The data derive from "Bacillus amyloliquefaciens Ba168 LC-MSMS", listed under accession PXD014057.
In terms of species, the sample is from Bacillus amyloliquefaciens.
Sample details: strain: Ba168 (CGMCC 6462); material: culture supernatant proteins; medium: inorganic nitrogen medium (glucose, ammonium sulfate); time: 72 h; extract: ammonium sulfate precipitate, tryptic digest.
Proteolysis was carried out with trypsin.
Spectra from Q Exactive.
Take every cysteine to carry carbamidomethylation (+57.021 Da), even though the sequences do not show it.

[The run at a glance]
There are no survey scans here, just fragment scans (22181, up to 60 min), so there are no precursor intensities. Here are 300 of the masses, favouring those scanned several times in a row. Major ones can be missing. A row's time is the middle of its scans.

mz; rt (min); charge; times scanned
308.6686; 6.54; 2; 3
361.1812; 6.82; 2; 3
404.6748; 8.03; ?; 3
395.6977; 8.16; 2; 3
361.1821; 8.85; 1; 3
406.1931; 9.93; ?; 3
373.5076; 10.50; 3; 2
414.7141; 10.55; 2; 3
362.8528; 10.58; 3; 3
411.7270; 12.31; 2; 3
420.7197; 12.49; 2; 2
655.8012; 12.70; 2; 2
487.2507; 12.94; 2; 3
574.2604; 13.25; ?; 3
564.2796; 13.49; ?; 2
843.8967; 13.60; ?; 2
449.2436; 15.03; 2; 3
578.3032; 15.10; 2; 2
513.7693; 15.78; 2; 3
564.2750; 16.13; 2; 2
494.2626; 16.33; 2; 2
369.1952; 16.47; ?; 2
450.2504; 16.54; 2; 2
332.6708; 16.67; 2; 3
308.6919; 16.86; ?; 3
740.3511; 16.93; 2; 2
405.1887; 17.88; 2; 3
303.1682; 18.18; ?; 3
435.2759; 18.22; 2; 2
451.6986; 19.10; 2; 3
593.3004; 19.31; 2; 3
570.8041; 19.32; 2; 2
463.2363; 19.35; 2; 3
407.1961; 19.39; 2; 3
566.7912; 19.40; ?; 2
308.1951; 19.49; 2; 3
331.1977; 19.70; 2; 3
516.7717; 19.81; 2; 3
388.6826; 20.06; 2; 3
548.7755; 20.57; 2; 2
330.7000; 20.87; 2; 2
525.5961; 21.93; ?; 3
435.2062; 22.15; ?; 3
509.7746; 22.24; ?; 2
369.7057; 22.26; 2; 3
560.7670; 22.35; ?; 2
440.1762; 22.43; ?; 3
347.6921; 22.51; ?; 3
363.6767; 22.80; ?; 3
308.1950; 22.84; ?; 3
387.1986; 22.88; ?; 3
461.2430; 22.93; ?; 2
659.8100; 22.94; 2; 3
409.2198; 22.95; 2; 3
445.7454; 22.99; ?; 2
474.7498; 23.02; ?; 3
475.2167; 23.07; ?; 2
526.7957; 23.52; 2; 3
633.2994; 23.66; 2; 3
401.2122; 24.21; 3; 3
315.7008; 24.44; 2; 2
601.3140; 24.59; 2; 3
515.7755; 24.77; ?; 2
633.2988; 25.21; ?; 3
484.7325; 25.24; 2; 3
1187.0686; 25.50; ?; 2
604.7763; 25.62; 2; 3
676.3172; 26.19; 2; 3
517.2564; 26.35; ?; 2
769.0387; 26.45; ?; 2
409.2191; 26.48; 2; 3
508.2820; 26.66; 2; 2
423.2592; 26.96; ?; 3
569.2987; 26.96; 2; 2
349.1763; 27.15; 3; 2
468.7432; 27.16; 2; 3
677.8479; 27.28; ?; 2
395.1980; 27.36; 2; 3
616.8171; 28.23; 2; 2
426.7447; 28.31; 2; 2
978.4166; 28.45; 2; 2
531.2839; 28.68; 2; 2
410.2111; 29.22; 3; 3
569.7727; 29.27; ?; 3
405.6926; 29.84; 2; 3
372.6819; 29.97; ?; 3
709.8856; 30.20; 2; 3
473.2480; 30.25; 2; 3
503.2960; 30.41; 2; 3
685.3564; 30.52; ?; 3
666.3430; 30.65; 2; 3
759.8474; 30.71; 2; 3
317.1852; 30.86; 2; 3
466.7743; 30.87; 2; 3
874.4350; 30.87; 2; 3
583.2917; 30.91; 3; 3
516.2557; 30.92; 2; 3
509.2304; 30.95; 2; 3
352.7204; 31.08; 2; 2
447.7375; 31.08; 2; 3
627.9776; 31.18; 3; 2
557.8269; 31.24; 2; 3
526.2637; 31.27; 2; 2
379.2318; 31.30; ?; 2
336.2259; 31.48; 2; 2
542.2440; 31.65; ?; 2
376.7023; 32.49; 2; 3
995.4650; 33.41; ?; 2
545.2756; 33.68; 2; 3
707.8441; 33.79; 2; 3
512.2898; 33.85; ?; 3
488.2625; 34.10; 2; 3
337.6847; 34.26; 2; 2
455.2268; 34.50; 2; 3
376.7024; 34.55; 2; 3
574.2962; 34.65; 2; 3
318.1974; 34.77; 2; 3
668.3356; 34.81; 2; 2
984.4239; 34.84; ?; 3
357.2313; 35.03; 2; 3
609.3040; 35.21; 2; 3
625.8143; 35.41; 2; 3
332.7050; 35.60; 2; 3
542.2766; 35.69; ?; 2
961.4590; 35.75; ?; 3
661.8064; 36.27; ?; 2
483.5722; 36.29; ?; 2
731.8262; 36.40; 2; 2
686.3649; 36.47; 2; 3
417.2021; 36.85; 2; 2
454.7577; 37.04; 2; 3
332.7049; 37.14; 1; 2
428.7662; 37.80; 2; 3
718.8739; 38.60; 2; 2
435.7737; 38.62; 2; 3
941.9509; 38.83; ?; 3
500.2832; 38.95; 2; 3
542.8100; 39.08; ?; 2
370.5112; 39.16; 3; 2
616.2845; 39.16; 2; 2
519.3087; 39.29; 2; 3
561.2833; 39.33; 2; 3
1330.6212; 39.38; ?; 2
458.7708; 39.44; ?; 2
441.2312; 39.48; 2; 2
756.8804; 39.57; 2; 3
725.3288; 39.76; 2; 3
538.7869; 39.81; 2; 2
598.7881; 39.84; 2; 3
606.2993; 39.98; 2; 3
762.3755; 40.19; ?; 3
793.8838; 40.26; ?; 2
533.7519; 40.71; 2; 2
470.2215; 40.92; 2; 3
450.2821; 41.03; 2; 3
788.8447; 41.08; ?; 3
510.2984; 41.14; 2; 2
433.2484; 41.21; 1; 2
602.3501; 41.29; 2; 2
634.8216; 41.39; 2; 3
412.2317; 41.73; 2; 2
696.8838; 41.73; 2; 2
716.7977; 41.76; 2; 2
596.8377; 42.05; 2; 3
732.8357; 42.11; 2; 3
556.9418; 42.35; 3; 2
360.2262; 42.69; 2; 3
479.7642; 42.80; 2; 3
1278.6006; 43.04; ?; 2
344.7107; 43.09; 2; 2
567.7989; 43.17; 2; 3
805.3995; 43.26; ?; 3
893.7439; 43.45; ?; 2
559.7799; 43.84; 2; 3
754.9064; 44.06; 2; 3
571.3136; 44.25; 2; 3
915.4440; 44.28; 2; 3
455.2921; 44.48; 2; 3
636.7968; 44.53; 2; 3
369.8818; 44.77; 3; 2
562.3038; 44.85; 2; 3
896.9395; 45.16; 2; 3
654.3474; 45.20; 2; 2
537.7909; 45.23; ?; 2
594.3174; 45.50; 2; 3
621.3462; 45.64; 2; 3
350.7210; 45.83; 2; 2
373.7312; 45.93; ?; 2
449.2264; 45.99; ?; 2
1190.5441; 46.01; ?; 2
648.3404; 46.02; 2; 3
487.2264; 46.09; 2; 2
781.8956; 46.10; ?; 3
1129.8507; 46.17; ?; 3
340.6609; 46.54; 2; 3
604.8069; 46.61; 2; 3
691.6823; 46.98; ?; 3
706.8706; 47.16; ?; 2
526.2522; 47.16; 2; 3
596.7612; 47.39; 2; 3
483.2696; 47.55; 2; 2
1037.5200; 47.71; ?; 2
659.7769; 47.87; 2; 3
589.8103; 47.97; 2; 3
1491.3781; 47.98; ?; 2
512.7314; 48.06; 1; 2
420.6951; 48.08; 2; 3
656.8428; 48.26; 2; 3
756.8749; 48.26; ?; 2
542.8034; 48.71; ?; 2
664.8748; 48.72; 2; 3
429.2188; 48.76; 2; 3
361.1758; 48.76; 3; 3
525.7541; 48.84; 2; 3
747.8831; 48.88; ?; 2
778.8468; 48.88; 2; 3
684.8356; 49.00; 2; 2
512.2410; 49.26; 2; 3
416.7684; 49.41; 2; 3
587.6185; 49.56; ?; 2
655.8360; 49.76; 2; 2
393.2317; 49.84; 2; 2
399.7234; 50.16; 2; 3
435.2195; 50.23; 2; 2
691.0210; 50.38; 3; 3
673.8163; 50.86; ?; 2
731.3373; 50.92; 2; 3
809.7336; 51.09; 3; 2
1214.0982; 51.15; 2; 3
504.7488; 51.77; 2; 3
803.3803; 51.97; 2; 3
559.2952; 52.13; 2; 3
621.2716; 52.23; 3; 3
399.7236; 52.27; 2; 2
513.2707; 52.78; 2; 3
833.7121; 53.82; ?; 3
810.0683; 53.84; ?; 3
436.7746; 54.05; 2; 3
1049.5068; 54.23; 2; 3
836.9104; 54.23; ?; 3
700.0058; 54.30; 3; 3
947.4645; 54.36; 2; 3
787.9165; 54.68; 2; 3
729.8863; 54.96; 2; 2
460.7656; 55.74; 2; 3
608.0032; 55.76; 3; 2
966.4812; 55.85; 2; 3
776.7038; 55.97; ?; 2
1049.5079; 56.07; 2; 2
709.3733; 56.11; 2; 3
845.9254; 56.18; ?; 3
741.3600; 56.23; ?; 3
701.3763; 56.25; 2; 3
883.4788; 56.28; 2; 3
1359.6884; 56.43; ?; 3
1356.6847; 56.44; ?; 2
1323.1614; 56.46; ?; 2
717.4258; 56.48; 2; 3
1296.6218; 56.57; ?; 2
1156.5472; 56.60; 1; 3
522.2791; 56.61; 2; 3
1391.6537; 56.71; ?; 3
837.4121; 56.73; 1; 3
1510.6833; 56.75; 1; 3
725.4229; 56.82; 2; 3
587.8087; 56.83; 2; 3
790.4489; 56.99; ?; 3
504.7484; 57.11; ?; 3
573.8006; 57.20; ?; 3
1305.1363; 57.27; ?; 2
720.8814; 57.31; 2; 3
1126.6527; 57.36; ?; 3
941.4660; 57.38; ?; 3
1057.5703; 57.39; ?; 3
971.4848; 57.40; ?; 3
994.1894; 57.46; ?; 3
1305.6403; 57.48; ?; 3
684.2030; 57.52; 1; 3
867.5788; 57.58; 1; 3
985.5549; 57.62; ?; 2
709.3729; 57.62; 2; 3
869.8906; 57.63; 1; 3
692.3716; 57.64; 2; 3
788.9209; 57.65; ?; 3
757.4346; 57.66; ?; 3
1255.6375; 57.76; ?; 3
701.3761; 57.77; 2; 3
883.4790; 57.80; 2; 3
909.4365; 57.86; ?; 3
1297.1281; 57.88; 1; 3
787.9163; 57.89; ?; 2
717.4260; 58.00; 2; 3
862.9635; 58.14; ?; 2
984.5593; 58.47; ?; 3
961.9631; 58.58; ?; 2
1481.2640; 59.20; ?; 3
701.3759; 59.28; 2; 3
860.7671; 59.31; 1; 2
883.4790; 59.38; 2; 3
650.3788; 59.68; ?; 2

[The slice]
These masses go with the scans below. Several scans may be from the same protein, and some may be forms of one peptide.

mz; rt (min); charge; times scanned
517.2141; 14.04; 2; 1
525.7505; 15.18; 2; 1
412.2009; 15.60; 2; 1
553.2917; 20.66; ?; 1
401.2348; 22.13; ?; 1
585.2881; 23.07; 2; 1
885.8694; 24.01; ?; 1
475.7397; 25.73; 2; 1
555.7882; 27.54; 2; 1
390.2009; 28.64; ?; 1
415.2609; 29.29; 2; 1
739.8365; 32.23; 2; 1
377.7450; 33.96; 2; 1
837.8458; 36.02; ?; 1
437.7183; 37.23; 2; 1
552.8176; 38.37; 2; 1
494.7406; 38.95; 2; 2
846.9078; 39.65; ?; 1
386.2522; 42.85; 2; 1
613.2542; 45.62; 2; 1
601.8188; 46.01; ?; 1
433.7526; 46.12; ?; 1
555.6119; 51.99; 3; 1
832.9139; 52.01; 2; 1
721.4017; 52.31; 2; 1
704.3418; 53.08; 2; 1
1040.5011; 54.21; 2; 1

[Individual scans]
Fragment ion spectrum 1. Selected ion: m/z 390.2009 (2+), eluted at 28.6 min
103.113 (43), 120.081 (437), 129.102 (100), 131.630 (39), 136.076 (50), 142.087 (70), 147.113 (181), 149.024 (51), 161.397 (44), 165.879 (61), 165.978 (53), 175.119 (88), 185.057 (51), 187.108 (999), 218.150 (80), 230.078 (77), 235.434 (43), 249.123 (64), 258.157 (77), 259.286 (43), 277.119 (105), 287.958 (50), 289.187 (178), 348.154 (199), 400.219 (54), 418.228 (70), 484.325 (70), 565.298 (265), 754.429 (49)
Possible sequences:
* DVFEAAK | 95%
Source protein: Glucokinase (glcK, A0AAP3YC41)
Explained peaks: 120.081 -> immonium F | 129.102 -> y1-H2O | 147.113 -> y1 | 187.108 -> a2 | 218.150 -> y2 | 249.123 -> int(FE-CO) | 277.119 -> int(FE) | 289.187 -> y3 | 348.154 -> int(FEA) | 400.219 -> y4-H2O | 418.228 -> y4 | 565.298 -> y5

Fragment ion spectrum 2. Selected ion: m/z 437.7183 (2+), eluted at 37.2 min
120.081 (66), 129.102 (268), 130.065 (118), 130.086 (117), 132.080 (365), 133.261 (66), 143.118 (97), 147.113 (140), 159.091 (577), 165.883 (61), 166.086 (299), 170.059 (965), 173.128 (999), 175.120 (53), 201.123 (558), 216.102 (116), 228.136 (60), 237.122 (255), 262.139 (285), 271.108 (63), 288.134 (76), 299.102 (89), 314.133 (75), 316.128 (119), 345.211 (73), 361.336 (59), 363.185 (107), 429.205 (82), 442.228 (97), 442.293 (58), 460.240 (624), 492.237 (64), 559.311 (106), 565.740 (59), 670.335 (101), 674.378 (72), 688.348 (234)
Possible sequences:
* WEVPTDK | 99%
Source protein: Glucokinase (glcK, A0AAP3YC41)
Explained peaks: 129.102 -> y1-H2O | 130.086 -> y1-NH3 | 147.113 -> y1 | 159.091 -> immonium W | 262.139 -> y2 | 288.134 -> a2 | 314.133 -> int(PTD) | 316.128 -> b2 | 363.185 -> y3 | 429.205 -> precursor-NH3²⁺ | 442.228 -> y4-H2O | 460.240 -> y4 | 559.311 -> y5 | 670.335 -> y6-H2O | 688.348 -> y6

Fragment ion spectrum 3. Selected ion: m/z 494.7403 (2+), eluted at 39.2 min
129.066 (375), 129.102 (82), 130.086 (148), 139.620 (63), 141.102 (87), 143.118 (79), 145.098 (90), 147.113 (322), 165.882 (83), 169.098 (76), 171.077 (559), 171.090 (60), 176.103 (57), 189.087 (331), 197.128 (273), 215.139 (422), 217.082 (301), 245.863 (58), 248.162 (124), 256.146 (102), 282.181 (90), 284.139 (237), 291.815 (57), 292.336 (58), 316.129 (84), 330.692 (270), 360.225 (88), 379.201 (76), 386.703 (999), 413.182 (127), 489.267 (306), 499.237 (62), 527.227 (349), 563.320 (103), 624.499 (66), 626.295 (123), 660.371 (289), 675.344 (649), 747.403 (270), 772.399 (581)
Possible sequences:
* TDPWENVK | 99%
Source protein: Quinol oxidase subunit 2 (qoxA, A0AAP3YD75)
Explained peaks: 129.102 -> y1-H2O | 130.086 -> y1-NH3 | 147.113 -> y1 | 189.087 -> a2 | 217.082 -> b2 | 256.146 -> int(PW-CO) | 284.139 -> int(PW) | 316.129 -> int(WE) | 360.225 -> y3 | 386.703 -> y6²⁺ | 413.182 -> int(PWE) | 489.267 -> y4 | 527.227 -> int(PWEN) | 626.295 -> int(PWENV) | 675.344 -> y5 | 772.399 -> y6

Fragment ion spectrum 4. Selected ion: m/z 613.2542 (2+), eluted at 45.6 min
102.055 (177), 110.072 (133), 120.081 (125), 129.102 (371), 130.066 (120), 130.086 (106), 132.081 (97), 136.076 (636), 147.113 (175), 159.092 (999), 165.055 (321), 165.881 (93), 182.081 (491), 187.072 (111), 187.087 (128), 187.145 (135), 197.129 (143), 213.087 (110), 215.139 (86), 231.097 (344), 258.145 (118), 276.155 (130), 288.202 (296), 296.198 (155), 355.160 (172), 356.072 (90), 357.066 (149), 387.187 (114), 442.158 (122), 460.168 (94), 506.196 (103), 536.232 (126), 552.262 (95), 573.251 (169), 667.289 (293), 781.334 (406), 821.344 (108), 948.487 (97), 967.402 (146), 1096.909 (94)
Possible sequences:
* EEWNDFEEK | 99%
Source protein: Probable nitronate monooxygenase (PV946_18540, A0AAP3YH94)
Explained peaks: 102.055 -> a1 | 120.081 -> immonium F | 129.102 -> y1-H2O | 130.086 -> y1-NH3 | 147.113 -> y1 | 159.092 -> immonium W | 231.097 -> a2 | 258.145 -> y2-H2O | 276.155 -> y2 | 387.187 -> y3-H2O | 552.262 -> y4 | 667.289 -> y5 | 781.334 -> y6 | 967.402 -> y7

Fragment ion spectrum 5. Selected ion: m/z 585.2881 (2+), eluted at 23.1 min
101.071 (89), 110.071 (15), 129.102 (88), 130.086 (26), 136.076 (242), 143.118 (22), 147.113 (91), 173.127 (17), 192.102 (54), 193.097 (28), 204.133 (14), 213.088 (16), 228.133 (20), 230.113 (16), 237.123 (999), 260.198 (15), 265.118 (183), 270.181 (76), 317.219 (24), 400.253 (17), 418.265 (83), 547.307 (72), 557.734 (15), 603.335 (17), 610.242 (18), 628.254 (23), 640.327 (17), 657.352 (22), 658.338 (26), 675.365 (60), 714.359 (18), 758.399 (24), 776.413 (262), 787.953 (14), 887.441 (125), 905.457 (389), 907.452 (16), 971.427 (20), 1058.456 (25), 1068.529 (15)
Possible sequences:
* TYETQEGTLK | 99%
Source protein: Amino acid ABC transporter substrate-binding protein (PV946_16215, A0AAP4DJC7)
Explained peaks: 101.071 -> immonium Q | 129.102 -> y1-H2O | 130.086 -> y1-NH3 | 136.076 -> immonium Y | 147.113 -> y1 | 230.113 -> int(TQ) | 237.123 -> a2 | 260.198 -> y2 | 265.118 -> b2 | 400.253 -> y4-H2O | 418.265 -> y4 | 547.307 -> y5 | 657.352 -> y6-H2O | 658.338 -> y6-NH3 | 675.365 -> y6 | 758.399 -> y7-H2O | 776.413 -> y7 | 887.441 -> y8-H2O | 905.457 -> y8 | 1068.529 -> y9

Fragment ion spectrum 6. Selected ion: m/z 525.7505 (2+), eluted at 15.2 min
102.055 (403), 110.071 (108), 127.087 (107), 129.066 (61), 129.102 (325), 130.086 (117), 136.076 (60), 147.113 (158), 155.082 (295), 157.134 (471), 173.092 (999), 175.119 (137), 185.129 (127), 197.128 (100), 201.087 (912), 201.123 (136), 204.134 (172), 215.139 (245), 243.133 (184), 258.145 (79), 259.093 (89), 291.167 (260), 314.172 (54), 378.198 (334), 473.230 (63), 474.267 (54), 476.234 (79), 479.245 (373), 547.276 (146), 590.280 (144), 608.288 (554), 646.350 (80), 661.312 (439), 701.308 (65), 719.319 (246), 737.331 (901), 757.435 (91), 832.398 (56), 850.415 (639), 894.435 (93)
Possible sequences:
* AEIEETSSGK | 99%
Source protein: DNA gyrase subunit A (gyrA, A0AAP3YDR1)
Explained peaks: 102.055 -> immonium E | 129.102 -> y1-H2O | 130.086 -> y1-NH3 | 147.113 -> y1 | 173.092 -> a2 | 201.087 -> b2 | 204.134 -> y2 | 215.139 -> int(EI-CO) | 243.133 -> int(EI) | 259.093 -> int(EE) | 291.167 -> y3 | 314.172 -> b3 | 378.198 -> y4 | 479.245 -> y5 | 590.280 -> y6-H2O | 608.288 -> y6 | 719.319 -> y7-H2O | 737.331 -> y7 | 832.398 -> y8-H2O | 850.415 -> y8

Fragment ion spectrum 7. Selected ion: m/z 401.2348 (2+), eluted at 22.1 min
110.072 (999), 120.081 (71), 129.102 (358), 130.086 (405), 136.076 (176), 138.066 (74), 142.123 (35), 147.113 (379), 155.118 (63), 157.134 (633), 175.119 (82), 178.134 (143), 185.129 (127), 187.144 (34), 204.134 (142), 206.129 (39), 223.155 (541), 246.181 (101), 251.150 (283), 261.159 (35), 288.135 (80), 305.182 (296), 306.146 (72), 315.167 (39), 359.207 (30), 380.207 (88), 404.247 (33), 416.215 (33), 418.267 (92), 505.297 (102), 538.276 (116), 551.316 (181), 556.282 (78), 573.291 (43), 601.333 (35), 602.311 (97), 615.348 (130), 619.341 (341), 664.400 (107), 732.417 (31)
Possible sequences:
* HIFGTVK | 99%
Source protein: AbrB family transcriptional regulator (BKP66_03800, A0AAP7TD06)
Explained peaks: 110.072 -> immonium H | 120.081 -> immonium F | 129.102 -> y1-H2O | 130.086 -> y1-NH3 | 147.113 -> y1 | 223.155 -> a2 | 246.181 -> y2 | 251.150 -> b2 | 261.159 -> int(IF) | 288.135 -> int(FGT-H2O) | 306.146 -> int(FGT) | 380.207 -> b3-H2O | 404.247 -> y4 | 538.276 -> b5-H2O | 551.316 -> y5 | 556.282 -> b5 | 664.400 -> y6

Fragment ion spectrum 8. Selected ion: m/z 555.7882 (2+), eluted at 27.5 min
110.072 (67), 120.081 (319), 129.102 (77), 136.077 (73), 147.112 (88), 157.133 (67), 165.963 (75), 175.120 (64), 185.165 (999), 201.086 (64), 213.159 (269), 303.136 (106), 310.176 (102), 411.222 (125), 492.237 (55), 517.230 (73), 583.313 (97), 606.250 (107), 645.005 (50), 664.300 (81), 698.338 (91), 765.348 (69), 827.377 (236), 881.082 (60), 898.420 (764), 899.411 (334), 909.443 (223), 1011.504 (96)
Possible sequences:
* VLAEDTATYK | 99%
Source protein: serine-type D-Ala-D-Ala carboxypeptidase (pbpB, A0AAP3YG79)
Explained peaks: 129.102 -> y1-H2O | 136.077 -> immonium Y | 147.112 -> y1 | 185.165 -> a2 | 201.086 -> int(AE) | 213.159 -> b2 | 310.176 -> y2 | 411.222 -> y3 | 583.313 -> y5 | 698.338 -> y6 | 827.377 -> y7 | 898.420 -> y8 | 1011.504 -> y9

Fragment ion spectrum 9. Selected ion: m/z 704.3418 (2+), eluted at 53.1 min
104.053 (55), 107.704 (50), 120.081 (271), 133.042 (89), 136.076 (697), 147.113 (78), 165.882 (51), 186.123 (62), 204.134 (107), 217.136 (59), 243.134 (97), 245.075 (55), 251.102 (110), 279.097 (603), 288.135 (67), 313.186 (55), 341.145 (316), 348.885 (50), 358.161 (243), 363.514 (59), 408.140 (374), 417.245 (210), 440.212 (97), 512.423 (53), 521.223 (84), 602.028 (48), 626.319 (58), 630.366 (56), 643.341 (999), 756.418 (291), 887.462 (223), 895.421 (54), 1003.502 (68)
Possible sequences:
* YDELMLPENVGK | 99%
Source protein: Quinol oxidase subunit 2 (qoxA, A0AAP3YD75)
Explained peaks: 104.053 -> immonium M | 136.076 -> immonium Y | 147.113 -> y1 | 186.123 -> y2-H2O | 204.134 -> y2 | 243.134 -> int(EL) | 245.075 -> int(DE) | 251.102 -> a2 | 279.097 -> b2 | 341.145 -> int(PEN) | 358.161 -> int(DEL) | 408.140 -> b3 | 417.245 -> y4 | 440.212 -> int(PENV) | 521.223 -> b4 | 626.319 -> y6-NH3 | 643.341 -> y6 | 756.418 -> y7 | 887.462 -> y8

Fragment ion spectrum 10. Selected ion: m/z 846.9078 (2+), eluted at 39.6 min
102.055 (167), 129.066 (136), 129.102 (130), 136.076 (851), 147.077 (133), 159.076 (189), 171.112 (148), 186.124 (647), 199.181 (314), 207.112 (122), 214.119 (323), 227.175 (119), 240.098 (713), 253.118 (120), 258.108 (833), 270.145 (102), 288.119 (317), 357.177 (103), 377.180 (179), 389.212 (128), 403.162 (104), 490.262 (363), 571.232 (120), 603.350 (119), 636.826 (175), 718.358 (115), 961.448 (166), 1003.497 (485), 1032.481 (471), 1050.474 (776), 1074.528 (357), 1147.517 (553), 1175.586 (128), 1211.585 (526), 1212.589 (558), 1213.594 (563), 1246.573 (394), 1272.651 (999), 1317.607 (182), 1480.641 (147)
Possible sequences:
* EQYPTAGEDVITNQK | 99%
Source protein: serine-type D-Ala-D-Ala carboxypeptidase (pbpB, A0AAP3YG79)
Explained peaks: 102.055 -> a1 | 129.066 -> int(AG) | 129.102 -> y1-H2O | 136.076 -> immonium Y | 240.098 -> b2-H2O | 258.108 -> b2 | 270.145 -> int(PTA) | 389.212 -> y3 | 403.162 -> b3-H2O | 490.262 -> y4 | 571.232 -> int(PTAGED) | 603.350 -> y5 | 636.826 -> y12²⁺ | 718.358 -> y13²⁺ | 1003.497 -> y9 | 1074.528 -> y10 | 1175.586 -> y11 | 1272.651 -> y12

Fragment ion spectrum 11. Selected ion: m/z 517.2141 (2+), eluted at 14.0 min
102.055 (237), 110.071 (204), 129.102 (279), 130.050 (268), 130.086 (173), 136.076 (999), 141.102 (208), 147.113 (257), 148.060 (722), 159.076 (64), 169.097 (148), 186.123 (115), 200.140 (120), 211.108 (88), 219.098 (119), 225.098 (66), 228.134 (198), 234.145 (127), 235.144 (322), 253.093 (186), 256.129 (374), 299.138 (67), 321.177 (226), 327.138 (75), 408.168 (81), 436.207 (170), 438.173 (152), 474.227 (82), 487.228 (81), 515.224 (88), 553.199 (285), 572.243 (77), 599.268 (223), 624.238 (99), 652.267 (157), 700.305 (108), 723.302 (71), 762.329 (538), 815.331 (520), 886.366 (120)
Possible sequences:
* YVDHGQDAE | 99%
Source protein: Quinol oxidase subunit 2 (qoxA, A0AAP3YD75)
Explained peaks: 102.055 -> immonium E | 110.071 -> immonium H | 130.050 -> y1-H2O | 136.076 -> immonium Y | 148.060 -> y1 | 219.098 -> y2 | 225.098 -> int(DH-CO) | 235.144 -> a2 | 253.093 -> int(DH) | 408.168 -> b7²⁺ | 438.173 -> int(DHGQ) | 487.228 -> a4 | 515.224 -> b4 | 572.243 -> b5 | 700.305 -> b6 | 815.331 -> b7 | 886.366 -> b8

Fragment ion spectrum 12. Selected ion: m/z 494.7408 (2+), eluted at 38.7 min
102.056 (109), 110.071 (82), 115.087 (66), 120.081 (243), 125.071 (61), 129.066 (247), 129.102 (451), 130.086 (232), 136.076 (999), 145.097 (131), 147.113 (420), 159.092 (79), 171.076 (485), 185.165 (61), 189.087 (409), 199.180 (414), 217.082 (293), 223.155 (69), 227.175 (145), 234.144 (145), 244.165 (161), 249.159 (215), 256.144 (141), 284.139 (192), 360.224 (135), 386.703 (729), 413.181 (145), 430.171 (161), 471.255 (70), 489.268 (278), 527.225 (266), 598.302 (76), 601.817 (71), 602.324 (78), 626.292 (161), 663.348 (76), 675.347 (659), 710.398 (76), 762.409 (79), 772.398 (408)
Same precursor as scan 3. The peaks in common include that scan's b2, y1, y3, y4, y5, y6 and y6²⁺.
Possible sequences:
* TDPWENVK | 99%
Source protein: Quinol oxidase subunit 2 (qoxA, A0AAP3YD75)
Explained peaks: 102.056 -> immonium E | 129.102 -> y1-H2O | 130.086 -> y1-NH3 | 147.113 -> y1 | 159.092 -> immonium W | 189.087 -> a2 | 217.082 -> b2 | 360.224 -> y3 | 386.703 -> y6²⁺ | 413.181 -> int(PWE) | 430.171 -> int(WEN) | 471.255 -> y4-H2O | 489.268 -> y4 | 527.225 -> int(PWEN) | 626.292 -> int(PWENV) | 675.347 -> y5 | 772.398 -> y6

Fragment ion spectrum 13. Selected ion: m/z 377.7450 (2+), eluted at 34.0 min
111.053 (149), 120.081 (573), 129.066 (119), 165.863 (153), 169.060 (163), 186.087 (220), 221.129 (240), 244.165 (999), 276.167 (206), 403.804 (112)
Possible sequences:
* GQIVIPK | 90%
Source protein: AbrB family transcriptional regulator (BKP66_03800, A0AAP7TD06)
Explained peaks: 169.060 -> b2-NH3 | 186.087 -> b2 | 244.165 -> y2

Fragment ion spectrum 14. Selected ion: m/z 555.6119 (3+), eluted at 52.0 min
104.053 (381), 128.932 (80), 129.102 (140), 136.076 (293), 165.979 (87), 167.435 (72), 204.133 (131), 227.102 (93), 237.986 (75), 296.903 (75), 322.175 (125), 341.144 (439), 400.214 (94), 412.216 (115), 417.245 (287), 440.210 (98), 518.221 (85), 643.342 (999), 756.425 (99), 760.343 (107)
Relative to scan 9, this peptide measures about 257.14 Da heavier. The peaks in common include that scan's y2, y4, y6 and y7.
Possible sequences:
* EKYDELMLPENVGK | 90%
Source protein: Quinol oxidase subunit 2 (qoxA, A0AAP3YD75)
Explained peaks: 104.053 -> immonium M | 129.102 -> y1-H2O | 136.076 -> immonium Y | 204.133 -> y2 | 227.102 -> int(PE) | 322.175 -> y6²⁺ | 341.144 -> int(PEN) | 400.214 -> y4-NH3 | 417.245 -> y4 | 518.221 -> b4-H2O | 643.342 -> y6 | 756.425 -> y7 | 760.343 -> b6-H2O

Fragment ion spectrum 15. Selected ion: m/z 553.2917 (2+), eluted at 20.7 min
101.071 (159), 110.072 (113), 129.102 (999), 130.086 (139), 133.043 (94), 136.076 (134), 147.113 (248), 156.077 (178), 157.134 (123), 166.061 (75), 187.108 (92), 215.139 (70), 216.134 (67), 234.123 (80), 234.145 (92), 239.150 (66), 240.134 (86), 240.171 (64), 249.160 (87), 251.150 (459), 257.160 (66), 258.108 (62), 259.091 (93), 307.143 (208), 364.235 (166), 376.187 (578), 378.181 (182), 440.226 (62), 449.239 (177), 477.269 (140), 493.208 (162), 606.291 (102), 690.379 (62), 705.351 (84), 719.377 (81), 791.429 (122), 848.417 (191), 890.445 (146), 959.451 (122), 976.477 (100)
Possible sequences:
* KQELIDACK via the M+1 peak | 90%
Explained peaks: 101.071 -> immonium Q | 129.102 -> y1-H2O | 130.086 -> y1-NH3 | 133.043 -> immonium C(cam) | 147.113 -> y1 | 239.150 -> b2-H2O | 240.134 -> b2-NH3 | 257.160 -> b2 | 307.143 -> y2 | 378.181 -> y3 | 493.208 -> y4 | 606.291 -> y5 | 719.377 -> y6 | 848.417 -> y7 | 959.451 -> y8-NH3 | 976.477 -> y8

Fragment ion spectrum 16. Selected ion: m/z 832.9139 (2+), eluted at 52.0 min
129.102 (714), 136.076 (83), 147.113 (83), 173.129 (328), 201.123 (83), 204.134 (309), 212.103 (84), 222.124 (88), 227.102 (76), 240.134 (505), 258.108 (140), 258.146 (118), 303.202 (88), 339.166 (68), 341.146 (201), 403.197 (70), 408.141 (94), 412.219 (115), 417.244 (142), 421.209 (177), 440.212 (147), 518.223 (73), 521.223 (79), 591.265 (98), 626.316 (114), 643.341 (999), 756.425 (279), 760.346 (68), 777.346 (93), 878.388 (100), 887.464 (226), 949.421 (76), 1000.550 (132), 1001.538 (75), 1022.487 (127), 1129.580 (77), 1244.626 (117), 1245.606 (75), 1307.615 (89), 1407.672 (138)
Same neutral mass as scan 14, in a different charge state and at about the same time. The peaks in common include scan 14's y2, y4, y6 and y7.
Possible sequences:
* EKYDELMLPENVGK | 99%
Source protein: Quinol oxidase subunit 2 (qoxA, A0AAP3YD75)
Explained peaks: 129.102 -> y1-H2O | 136.076 -> immonium Y | 147.113 -> y1 | 204.134 -> y2 | 227.102 -> int(PE) | 240.134 -> b2-H2O | 258.146 -> b2 | 303.202 -> y3 | 341.146 -> int(PEN) | 403.197 -> b3-H2O | 408.141 -> int(YDE) | 417.244 -> y4 | 421.209 -> b3 | 440.212 -> int(PENV) | 518.223 -> b4-H2O | 521.223 -> int(YDEL) | 626.316 -> y6-NH3 | 643.341 -> y6 | 756.425 -> y7 | 760.346 -> b6-H2O | 887.464 -> y8 | 1000.550 -> y9 | 1022.487 -> b8 | 1244.626 -> y11 | 1407.672 -> y12

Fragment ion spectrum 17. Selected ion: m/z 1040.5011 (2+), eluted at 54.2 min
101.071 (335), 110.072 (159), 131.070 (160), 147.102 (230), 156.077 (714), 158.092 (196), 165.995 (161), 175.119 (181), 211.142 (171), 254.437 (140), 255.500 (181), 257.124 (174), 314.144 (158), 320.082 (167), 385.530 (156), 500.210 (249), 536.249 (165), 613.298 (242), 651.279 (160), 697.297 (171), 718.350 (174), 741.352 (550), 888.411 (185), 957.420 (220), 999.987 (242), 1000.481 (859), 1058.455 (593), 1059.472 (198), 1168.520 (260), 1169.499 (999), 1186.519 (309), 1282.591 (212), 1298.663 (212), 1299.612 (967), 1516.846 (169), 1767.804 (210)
Possible sequences: no confident match

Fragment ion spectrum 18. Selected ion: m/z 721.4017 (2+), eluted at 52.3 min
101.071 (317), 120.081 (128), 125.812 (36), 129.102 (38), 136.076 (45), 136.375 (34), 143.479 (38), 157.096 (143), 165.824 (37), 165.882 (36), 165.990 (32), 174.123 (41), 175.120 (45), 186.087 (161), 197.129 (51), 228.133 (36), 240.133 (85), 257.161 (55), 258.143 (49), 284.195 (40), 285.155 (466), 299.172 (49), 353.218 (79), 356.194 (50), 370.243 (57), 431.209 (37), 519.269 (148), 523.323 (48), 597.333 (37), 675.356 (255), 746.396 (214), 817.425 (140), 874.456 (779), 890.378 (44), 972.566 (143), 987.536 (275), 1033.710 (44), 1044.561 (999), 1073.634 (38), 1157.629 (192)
Possible sequences:
* VGQIGLGAAGVAICR | 99%
Source protein: NAD-dependent malic enzyme 1 (BKP66_13725, A0AAP7N5Z8)
Explained peaks: 101.071 -> immonium Q | 129.102 -> a2 | 157.096 -> b2 | 175.120 -> y1 | 186.087 -> int(GQ) | 228.133 -> int(GLG) | 257.161 -> a3 | 284.195 -> int(IGL) | 285.155 -> b3 | 299.172 -> int(GQI) | 356.194 -> int(GQIG) | 431.209 -> y3-NH3 | 519.269 -> y4 | 675.356 -> y6 | 746.396 -> y7 | 817.425 -> y8 | 874.456 -> y9 | 987.536 -> y10 | 1044.561 -> y11 | 1157.629 -> y12

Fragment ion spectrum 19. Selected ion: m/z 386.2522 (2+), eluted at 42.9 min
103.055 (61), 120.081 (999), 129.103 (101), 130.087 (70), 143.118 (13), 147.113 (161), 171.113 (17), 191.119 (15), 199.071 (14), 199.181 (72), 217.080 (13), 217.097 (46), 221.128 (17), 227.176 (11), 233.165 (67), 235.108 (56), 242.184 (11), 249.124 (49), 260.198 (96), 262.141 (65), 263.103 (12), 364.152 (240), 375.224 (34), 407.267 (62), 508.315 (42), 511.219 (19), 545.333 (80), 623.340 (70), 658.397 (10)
Possible sequences:
* LIAVLDK | 95%
Source protein: serine-type D-Ala-D-Ala carboxypeptidase (pbpB, A0AAP3YG79)
Explained peaks: 129.103 -> y1-H2O | 130.087 -> y1-NH3 | 147.113 -> y1 | 199.181 -> a2 | 227.176 -> b2 | 262.141 -> y2 | 375.224 -> y3 | 545.333 -> y5

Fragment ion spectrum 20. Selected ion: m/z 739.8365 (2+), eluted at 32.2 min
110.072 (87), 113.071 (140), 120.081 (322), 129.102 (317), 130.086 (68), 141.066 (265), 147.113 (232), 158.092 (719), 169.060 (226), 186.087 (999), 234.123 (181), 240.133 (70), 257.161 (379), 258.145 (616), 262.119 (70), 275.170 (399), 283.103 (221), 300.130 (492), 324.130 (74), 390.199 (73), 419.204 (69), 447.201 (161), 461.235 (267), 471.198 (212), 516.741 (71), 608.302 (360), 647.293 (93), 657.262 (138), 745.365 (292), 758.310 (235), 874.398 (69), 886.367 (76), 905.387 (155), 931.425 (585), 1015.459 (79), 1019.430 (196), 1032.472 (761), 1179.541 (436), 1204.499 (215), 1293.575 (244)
Possible sequences:
* NANFTGEHFADQK | 99%
Source protein: Quinol oxidase subunit 2 (qoxA, A0AAP3YD75)
Explained peaks: 110.072 -> immonium H | 120.081 -> immonium F | 129.102 -> y1-H2O | 130.086 -> y1-NH3 | 147.113 -> y1 | 158.092 -> a2 | 169.060 -> b2-NH3 | 186.087 -> b2 | 234.123 -> int(NF-CO) | 257.161 -> y2-H2O | 258.145 -> y2-NH3 | 262.119 -> int(NF) | 275.170 -> y2 | 283.103 -> b3-NH3 | 300.130 -> b3 | 324.130 -> int(GEH) | 390.199 -> y3 | 419.204 -> a4 | 447.201 -> b4 | 461.235 -> y4 | 471.198 -> int(GEHF) | 516.741 -> y9²⁺ | 608.302 -> y5 | 647.293 -> y11²⁺ | 745.365 -> y6 | 874.398 -> y7 | 931.425 -> y8 | 1032.472 -> y9 | 1179.541 -> y10 | 1204.499 -> b11 | 1293.575 -> y11

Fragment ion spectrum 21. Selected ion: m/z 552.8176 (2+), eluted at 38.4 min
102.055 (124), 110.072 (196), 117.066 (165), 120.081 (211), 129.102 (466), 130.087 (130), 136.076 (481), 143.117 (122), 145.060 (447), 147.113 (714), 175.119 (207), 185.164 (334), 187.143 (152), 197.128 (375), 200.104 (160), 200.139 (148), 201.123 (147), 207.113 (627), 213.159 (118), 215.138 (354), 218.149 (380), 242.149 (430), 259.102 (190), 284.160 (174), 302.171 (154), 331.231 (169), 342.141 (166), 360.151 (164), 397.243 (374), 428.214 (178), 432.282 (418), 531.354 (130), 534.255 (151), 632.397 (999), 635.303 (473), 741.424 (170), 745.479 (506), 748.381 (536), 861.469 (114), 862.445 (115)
Possible sequences:
* SGNTITVTIAK | 99%
Source protein: Glucokinase (glcK, A0AAP3YC41)
Explained peaks: 117.066 -> a2 | 129.102 -> y1-H2O | 130.087 -> y1-NH3 | 145.060 -> b2 | 147.113 -> y1 | 187.143 -> int(TI-CO) | 197.128 -> int(TI-H2O) | 200.139 -> y2-H2O | 201.123 -> y2-NH3 | 215.138 -> int(TI) | 218.149 -> y2 | 259.102 -> b3 | 284.160 -> int(TVT-H2O) | 302.171 -> int(TVT) | 331.231 -> y3 | 342.141 -> b4-H2O | 360.151 -> b4 | 432.282 -> y4 | 531.354 -> y5 | 632.397 -> y6 | 745.479 -> y7

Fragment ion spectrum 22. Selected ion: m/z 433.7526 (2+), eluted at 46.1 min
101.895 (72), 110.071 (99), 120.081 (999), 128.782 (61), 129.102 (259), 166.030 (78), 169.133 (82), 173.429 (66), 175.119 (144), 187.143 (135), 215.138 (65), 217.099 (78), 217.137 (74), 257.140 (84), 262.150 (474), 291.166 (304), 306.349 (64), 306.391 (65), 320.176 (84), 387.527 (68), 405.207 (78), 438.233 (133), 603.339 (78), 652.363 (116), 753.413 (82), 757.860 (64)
Possible sequences:
* LTTLFSGK | 95%
Source protein: Probable nitronate monooxygenase (PV946_18540, A0AAP3YH94)
Explained peaks: 120.081 -> immonium F | 129.102 -> y1-H2O | 187.143 -> a2 | 215.138 -> b2 | 291.166 -> y3 | 438.233 -> y4 | 652.363 -> y6 | 753.413 -> y7

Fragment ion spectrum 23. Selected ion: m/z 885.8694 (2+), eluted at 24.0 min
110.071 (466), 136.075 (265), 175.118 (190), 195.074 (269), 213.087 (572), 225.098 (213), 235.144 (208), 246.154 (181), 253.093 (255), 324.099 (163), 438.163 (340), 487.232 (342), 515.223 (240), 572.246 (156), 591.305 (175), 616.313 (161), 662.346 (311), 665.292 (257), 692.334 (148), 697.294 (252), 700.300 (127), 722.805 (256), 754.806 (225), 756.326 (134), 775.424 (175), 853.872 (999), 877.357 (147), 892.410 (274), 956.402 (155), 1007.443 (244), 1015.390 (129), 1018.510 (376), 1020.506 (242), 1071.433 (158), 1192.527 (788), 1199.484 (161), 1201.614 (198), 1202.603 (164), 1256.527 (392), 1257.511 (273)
Compared with scan 11, the neutral mass is about 737.31 Da heavier. Shared peaks include that scan's b4, b5 and b6. Moved by the same mass: scan 11's y2 to 956.402 (y8 here).
Possible sequences:
* YVDHGQDAEYAM[Oxidation]EAR | 99%
Source protein: Quinol oxidase subunit 2 (qoxA, A0AAP3YD75)
Explained peaks: 110.071 -> immonium H | 136.075 -> immonium Y | 175.118 -> y1 | 235.144 -> a2 | 246.154 -> y2 | 515.223 -> b4 | 572.246 -> b5 | 665.292 -> y12-CH4SO²⁺ | 692.334 -> y6-CH4SO | 697.294 -> y12²⁺ | 700.300 -> b6 | 722.805 -> y13-CH4SO²⁺ | 754.806 -> y13²⁺ | 756.326 -> y6 | 853.872 -> precursor-CH4SO²⁺ | 877.357 -> precursor-NH3²⁺ | 892.410 -> y8-CH4SO | 956.402 -> y8 | 1007.443 -> y9-CH4SO | 1015.390 -> b9 | 1071.433 -> y9 | 1199.484 -> y10 | 1256.527 -> y11

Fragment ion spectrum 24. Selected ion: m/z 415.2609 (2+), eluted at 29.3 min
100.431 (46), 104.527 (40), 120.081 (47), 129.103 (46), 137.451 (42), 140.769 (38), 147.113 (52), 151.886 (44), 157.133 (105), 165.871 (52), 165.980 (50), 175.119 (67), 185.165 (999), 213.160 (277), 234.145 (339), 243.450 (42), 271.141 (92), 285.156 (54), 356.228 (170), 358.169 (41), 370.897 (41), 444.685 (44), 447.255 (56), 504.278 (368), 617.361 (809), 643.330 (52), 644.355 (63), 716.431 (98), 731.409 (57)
Possible sequences:
* IVLGGGVSK | 99%
Source protein: Glucokinase (glcK, A0AAP3YC41)
Explained peaks: 129.103 -> y1-H2O | 147.113 -> y1 | 185.165 -> a2 | 213.160 -> b2 | 234.145 -> y2 | 271.141 -> int(GGGV) | 285.156 -> int(LGGG) | 447.255 -> y5 | 504.278 -> y6 | 617.361 -> y7 | 716.431 -> y8

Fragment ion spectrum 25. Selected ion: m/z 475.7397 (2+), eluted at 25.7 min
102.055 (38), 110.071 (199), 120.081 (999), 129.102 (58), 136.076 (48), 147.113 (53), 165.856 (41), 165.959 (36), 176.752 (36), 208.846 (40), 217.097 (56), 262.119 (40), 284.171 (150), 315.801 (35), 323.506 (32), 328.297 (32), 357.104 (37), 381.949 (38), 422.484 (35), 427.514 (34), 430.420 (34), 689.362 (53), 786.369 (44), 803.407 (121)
Possible sequences:
* FNEYLHK | 95%
Source protein: serine-type D-Ala-D-Ala carboxypeptidase (pbpB, A0AAP3YG79)
Explained peaks: 102.055 -> immonium E | 110.071 -> immonium H | 120.081 -> immonium F | 129.102 -> y1-H2O | 136.076 -> immonium Y | 147.113 -> y1 | 262.119 -> b2 | 284.171 -> y2 | 689.362 -> y5 | 803.407 -> y6

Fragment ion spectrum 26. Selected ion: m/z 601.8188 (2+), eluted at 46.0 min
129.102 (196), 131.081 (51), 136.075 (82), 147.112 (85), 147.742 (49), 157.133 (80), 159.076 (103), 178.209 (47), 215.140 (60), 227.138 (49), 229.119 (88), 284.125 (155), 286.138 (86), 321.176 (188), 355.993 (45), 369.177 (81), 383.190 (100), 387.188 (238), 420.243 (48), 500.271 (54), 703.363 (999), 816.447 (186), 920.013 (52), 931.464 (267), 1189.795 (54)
Possible sequences:
* TGIDLPGEVSSK | 99%
Source protein: a variant or close relative of serine-type D-Ala-D-Ala carboxypeptidase (pbpB, A0AAP3YG79)
Explained peaks: 129.102 -> y1-H2O | 131.081 -> a2 | 147.112 -> y1 | 159.076 -> b2 | 229.119 -> int(ID) | 284.125 -> int(PGE) | 286.138 -> int(GID) | 321.176 -> y3 | 369.177 -> b4-H2O | 383.190 -> int(DLPG) | 387.188 -> b4 | 420.243 -> y4 | 500.271 -> b5 | 703.363 -> y7 | 816.447 -> y8 | 931.464 -> y9

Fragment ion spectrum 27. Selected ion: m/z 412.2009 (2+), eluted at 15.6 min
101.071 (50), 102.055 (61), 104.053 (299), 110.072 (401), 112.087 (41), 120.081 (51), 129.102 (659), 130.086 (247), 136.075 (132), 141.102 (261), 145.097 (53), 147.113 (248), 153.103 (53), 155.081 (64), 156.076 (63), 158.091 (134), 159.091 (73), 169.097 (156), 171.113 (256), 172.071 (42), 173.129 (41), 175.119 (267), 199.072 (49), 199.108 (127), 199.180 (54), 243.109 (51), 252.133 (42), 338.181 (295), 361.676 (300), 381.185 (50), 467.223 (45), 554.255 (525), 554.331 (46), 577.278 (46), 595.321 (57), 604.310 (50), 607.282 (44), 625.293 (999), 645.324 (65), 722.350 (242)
Possible sequences:
* TPASEYR | 99%
Source protein: DNA gyrase subunit A (gyrA, A0AAP3YDR1)
Explained peaks: 102.055 -> immonium E | 112.087 -> immonium R-NH3 | 136.075 -> immonium Y | 141.102 -> int(PA-CO) | 158.091 -> y1-NH3 | 169.097 -> int(PA) | 171.113 -> a2 | 175.119 -> y1 | 199.108 -> b2 | 252.133 -> b3-H2O | 338.181 -> y2 | 361.676 -> y6²⁺ | 467.223 -> y3 | 554.255 -> y4 | 607.282 -> y5-H2O | 625.293 -> y5 | 722.350 -> y6

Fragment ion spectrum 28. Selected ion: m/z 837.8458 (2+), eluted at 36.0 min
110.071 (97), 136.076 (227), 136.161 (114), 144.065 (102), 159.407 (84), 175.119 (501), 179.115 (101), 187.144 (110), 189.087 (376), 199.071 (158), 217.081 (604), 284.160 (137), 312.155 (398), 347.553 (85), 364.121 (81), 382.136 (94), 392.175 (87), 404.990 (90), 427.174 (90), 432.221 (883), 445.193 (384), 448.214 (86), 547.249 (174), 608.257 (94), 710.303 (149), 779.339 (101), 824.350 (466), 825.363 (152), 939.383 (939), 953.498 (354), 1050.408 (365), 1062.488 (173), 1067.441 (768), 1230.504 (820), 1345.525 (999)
Possible sequences:
* DTIDYQDNYDGAER | 99%
Source protein: a variant or close relative of DNA gyrase subunit A (gyrA, A0AAP3YDR1)
Explained peaks: 136.076 -> immonium Y | 175.119 -> y1 | 189.087 -> a2 | 199.071 -> b2-H2O | 217.081 -> b2 | 312.155 -> b3-H2O | 432.221 -> y4 | 445.193 -> b4 | 547.249 -> y5 | 608.257 -> b5 | 710.303 -> y6 | 824.350 -> y7 | 939.383 -> y8 | 1050.408 -> y9-NH3 | 1067.441 -> y9 | 1230.504 -> y10 | 1345.525 -> y11

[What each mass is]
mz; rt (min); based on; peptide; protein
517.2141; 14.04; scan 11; YVDHGQDAE; qoxA
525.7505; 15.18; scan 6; AEIEETSSGK; gyrA
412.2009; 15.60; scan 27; TPASEYR; gyrA
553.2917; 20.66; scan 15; KQELIDACK via the M+1 peak; -
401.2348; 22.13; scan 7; HIFGTVK; AbrB family transcriptional regulator (A0AAP7TD06)
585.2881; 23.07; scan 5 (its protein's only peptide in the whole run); TYETQEGTLK; Amino acid ABC transporter substrate-binding protein (A0AAP4DJC7) (rests on one peptide)
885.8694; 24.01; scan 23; YVDHGQDAEYAM[Oxidation]EAR; qoxA
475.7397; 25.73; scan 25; FNEYLHK; pbpB
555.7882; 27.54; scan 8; VLAEDTATYK; pbpB
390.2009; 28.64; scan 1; DVFEAAK; glcK
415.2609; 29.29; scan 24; IVLGGGVSK; glcK
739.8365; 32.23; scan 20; NANFTGEHFADQK; qoxA
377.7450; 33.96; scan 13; GQIVIPK; AbrB family transcriptional regulator (A0AAP7TD06)
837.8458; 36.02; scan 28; DTIDYQDNYDGAER; a variant or close relative of gyrA
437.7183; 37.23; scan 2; WEVPTDK; glcK
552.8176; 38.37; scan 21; SGNTITVTIAK; glcK
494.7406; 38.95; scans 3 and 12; TDPWENVK; qoxA
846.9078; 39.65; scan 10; EQYPTAGEDVITNQK; pbpB
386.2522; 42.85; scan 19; LIAVLDK; pbpB
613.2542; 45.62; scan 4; EEWNDFEEK; Probable nitronate monooxygenase (A0AAP3YH94)
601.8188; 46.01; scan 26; TGIDLPGEVSSK; a variant or close relative of pbpB
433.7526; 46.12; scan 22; LTTLFSGK; Probable nitronate monooxygenase (A0AAP3YH94)
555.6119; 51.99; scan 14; EKYDELMLPENVGK; qoxA
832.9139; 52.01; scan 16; EKYDELMLPENVGK; qoxA
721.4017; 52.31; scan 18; VGQIGLGAAGVAICR; NAD-dependent malic enzyme 1 (A0AAP7N5Z8)
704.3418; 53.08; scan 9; YDELMLPENVGK; qoxA
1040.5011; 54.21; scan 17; unassigned; -

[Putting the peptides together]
- Scans 1, 2, 21 and 24: 4 peptides of Glucokinase (glcK, A0AAP3YC41). These scans cover residues 31-48, 218-224 and 257-265 of its 320 residues.
- Scans 3, 9, 11, 12, 14, 16, 20 and 23: 6 peptides of Quinol oxidase subunit 2 (qoxA, A0AAP3YD75). These scans cover residues 211-223, 251-264, 274-288 and 302-309 of its 321 residues.
- Scans 4 and 22: 2 peptides of Probable nitronate monooxygenase (PV946_18540, A0AAP3YH94). These scans cover residues 105-113 and 263-270 of its 343 residues.
- Scans 6, 27 and 28: 3 peptides of DNA gyrase subunit A (gyrA, A0AAP3YDR1) or of its close relatives.
- Scans 7 and 13: 2 peptides of AbrB family transcriptional regulator (BKP66_03800, A0AAP7TD06). These scans cover residues 8-14 and 19-25 of its 77 residues.
- Scans 8, 10, 19, 25 and 26: 5 peptides of serine-type D-Ala-D-Ala carboxypeptidase (pbpB, A0AAP3YG79) or of its close relatives.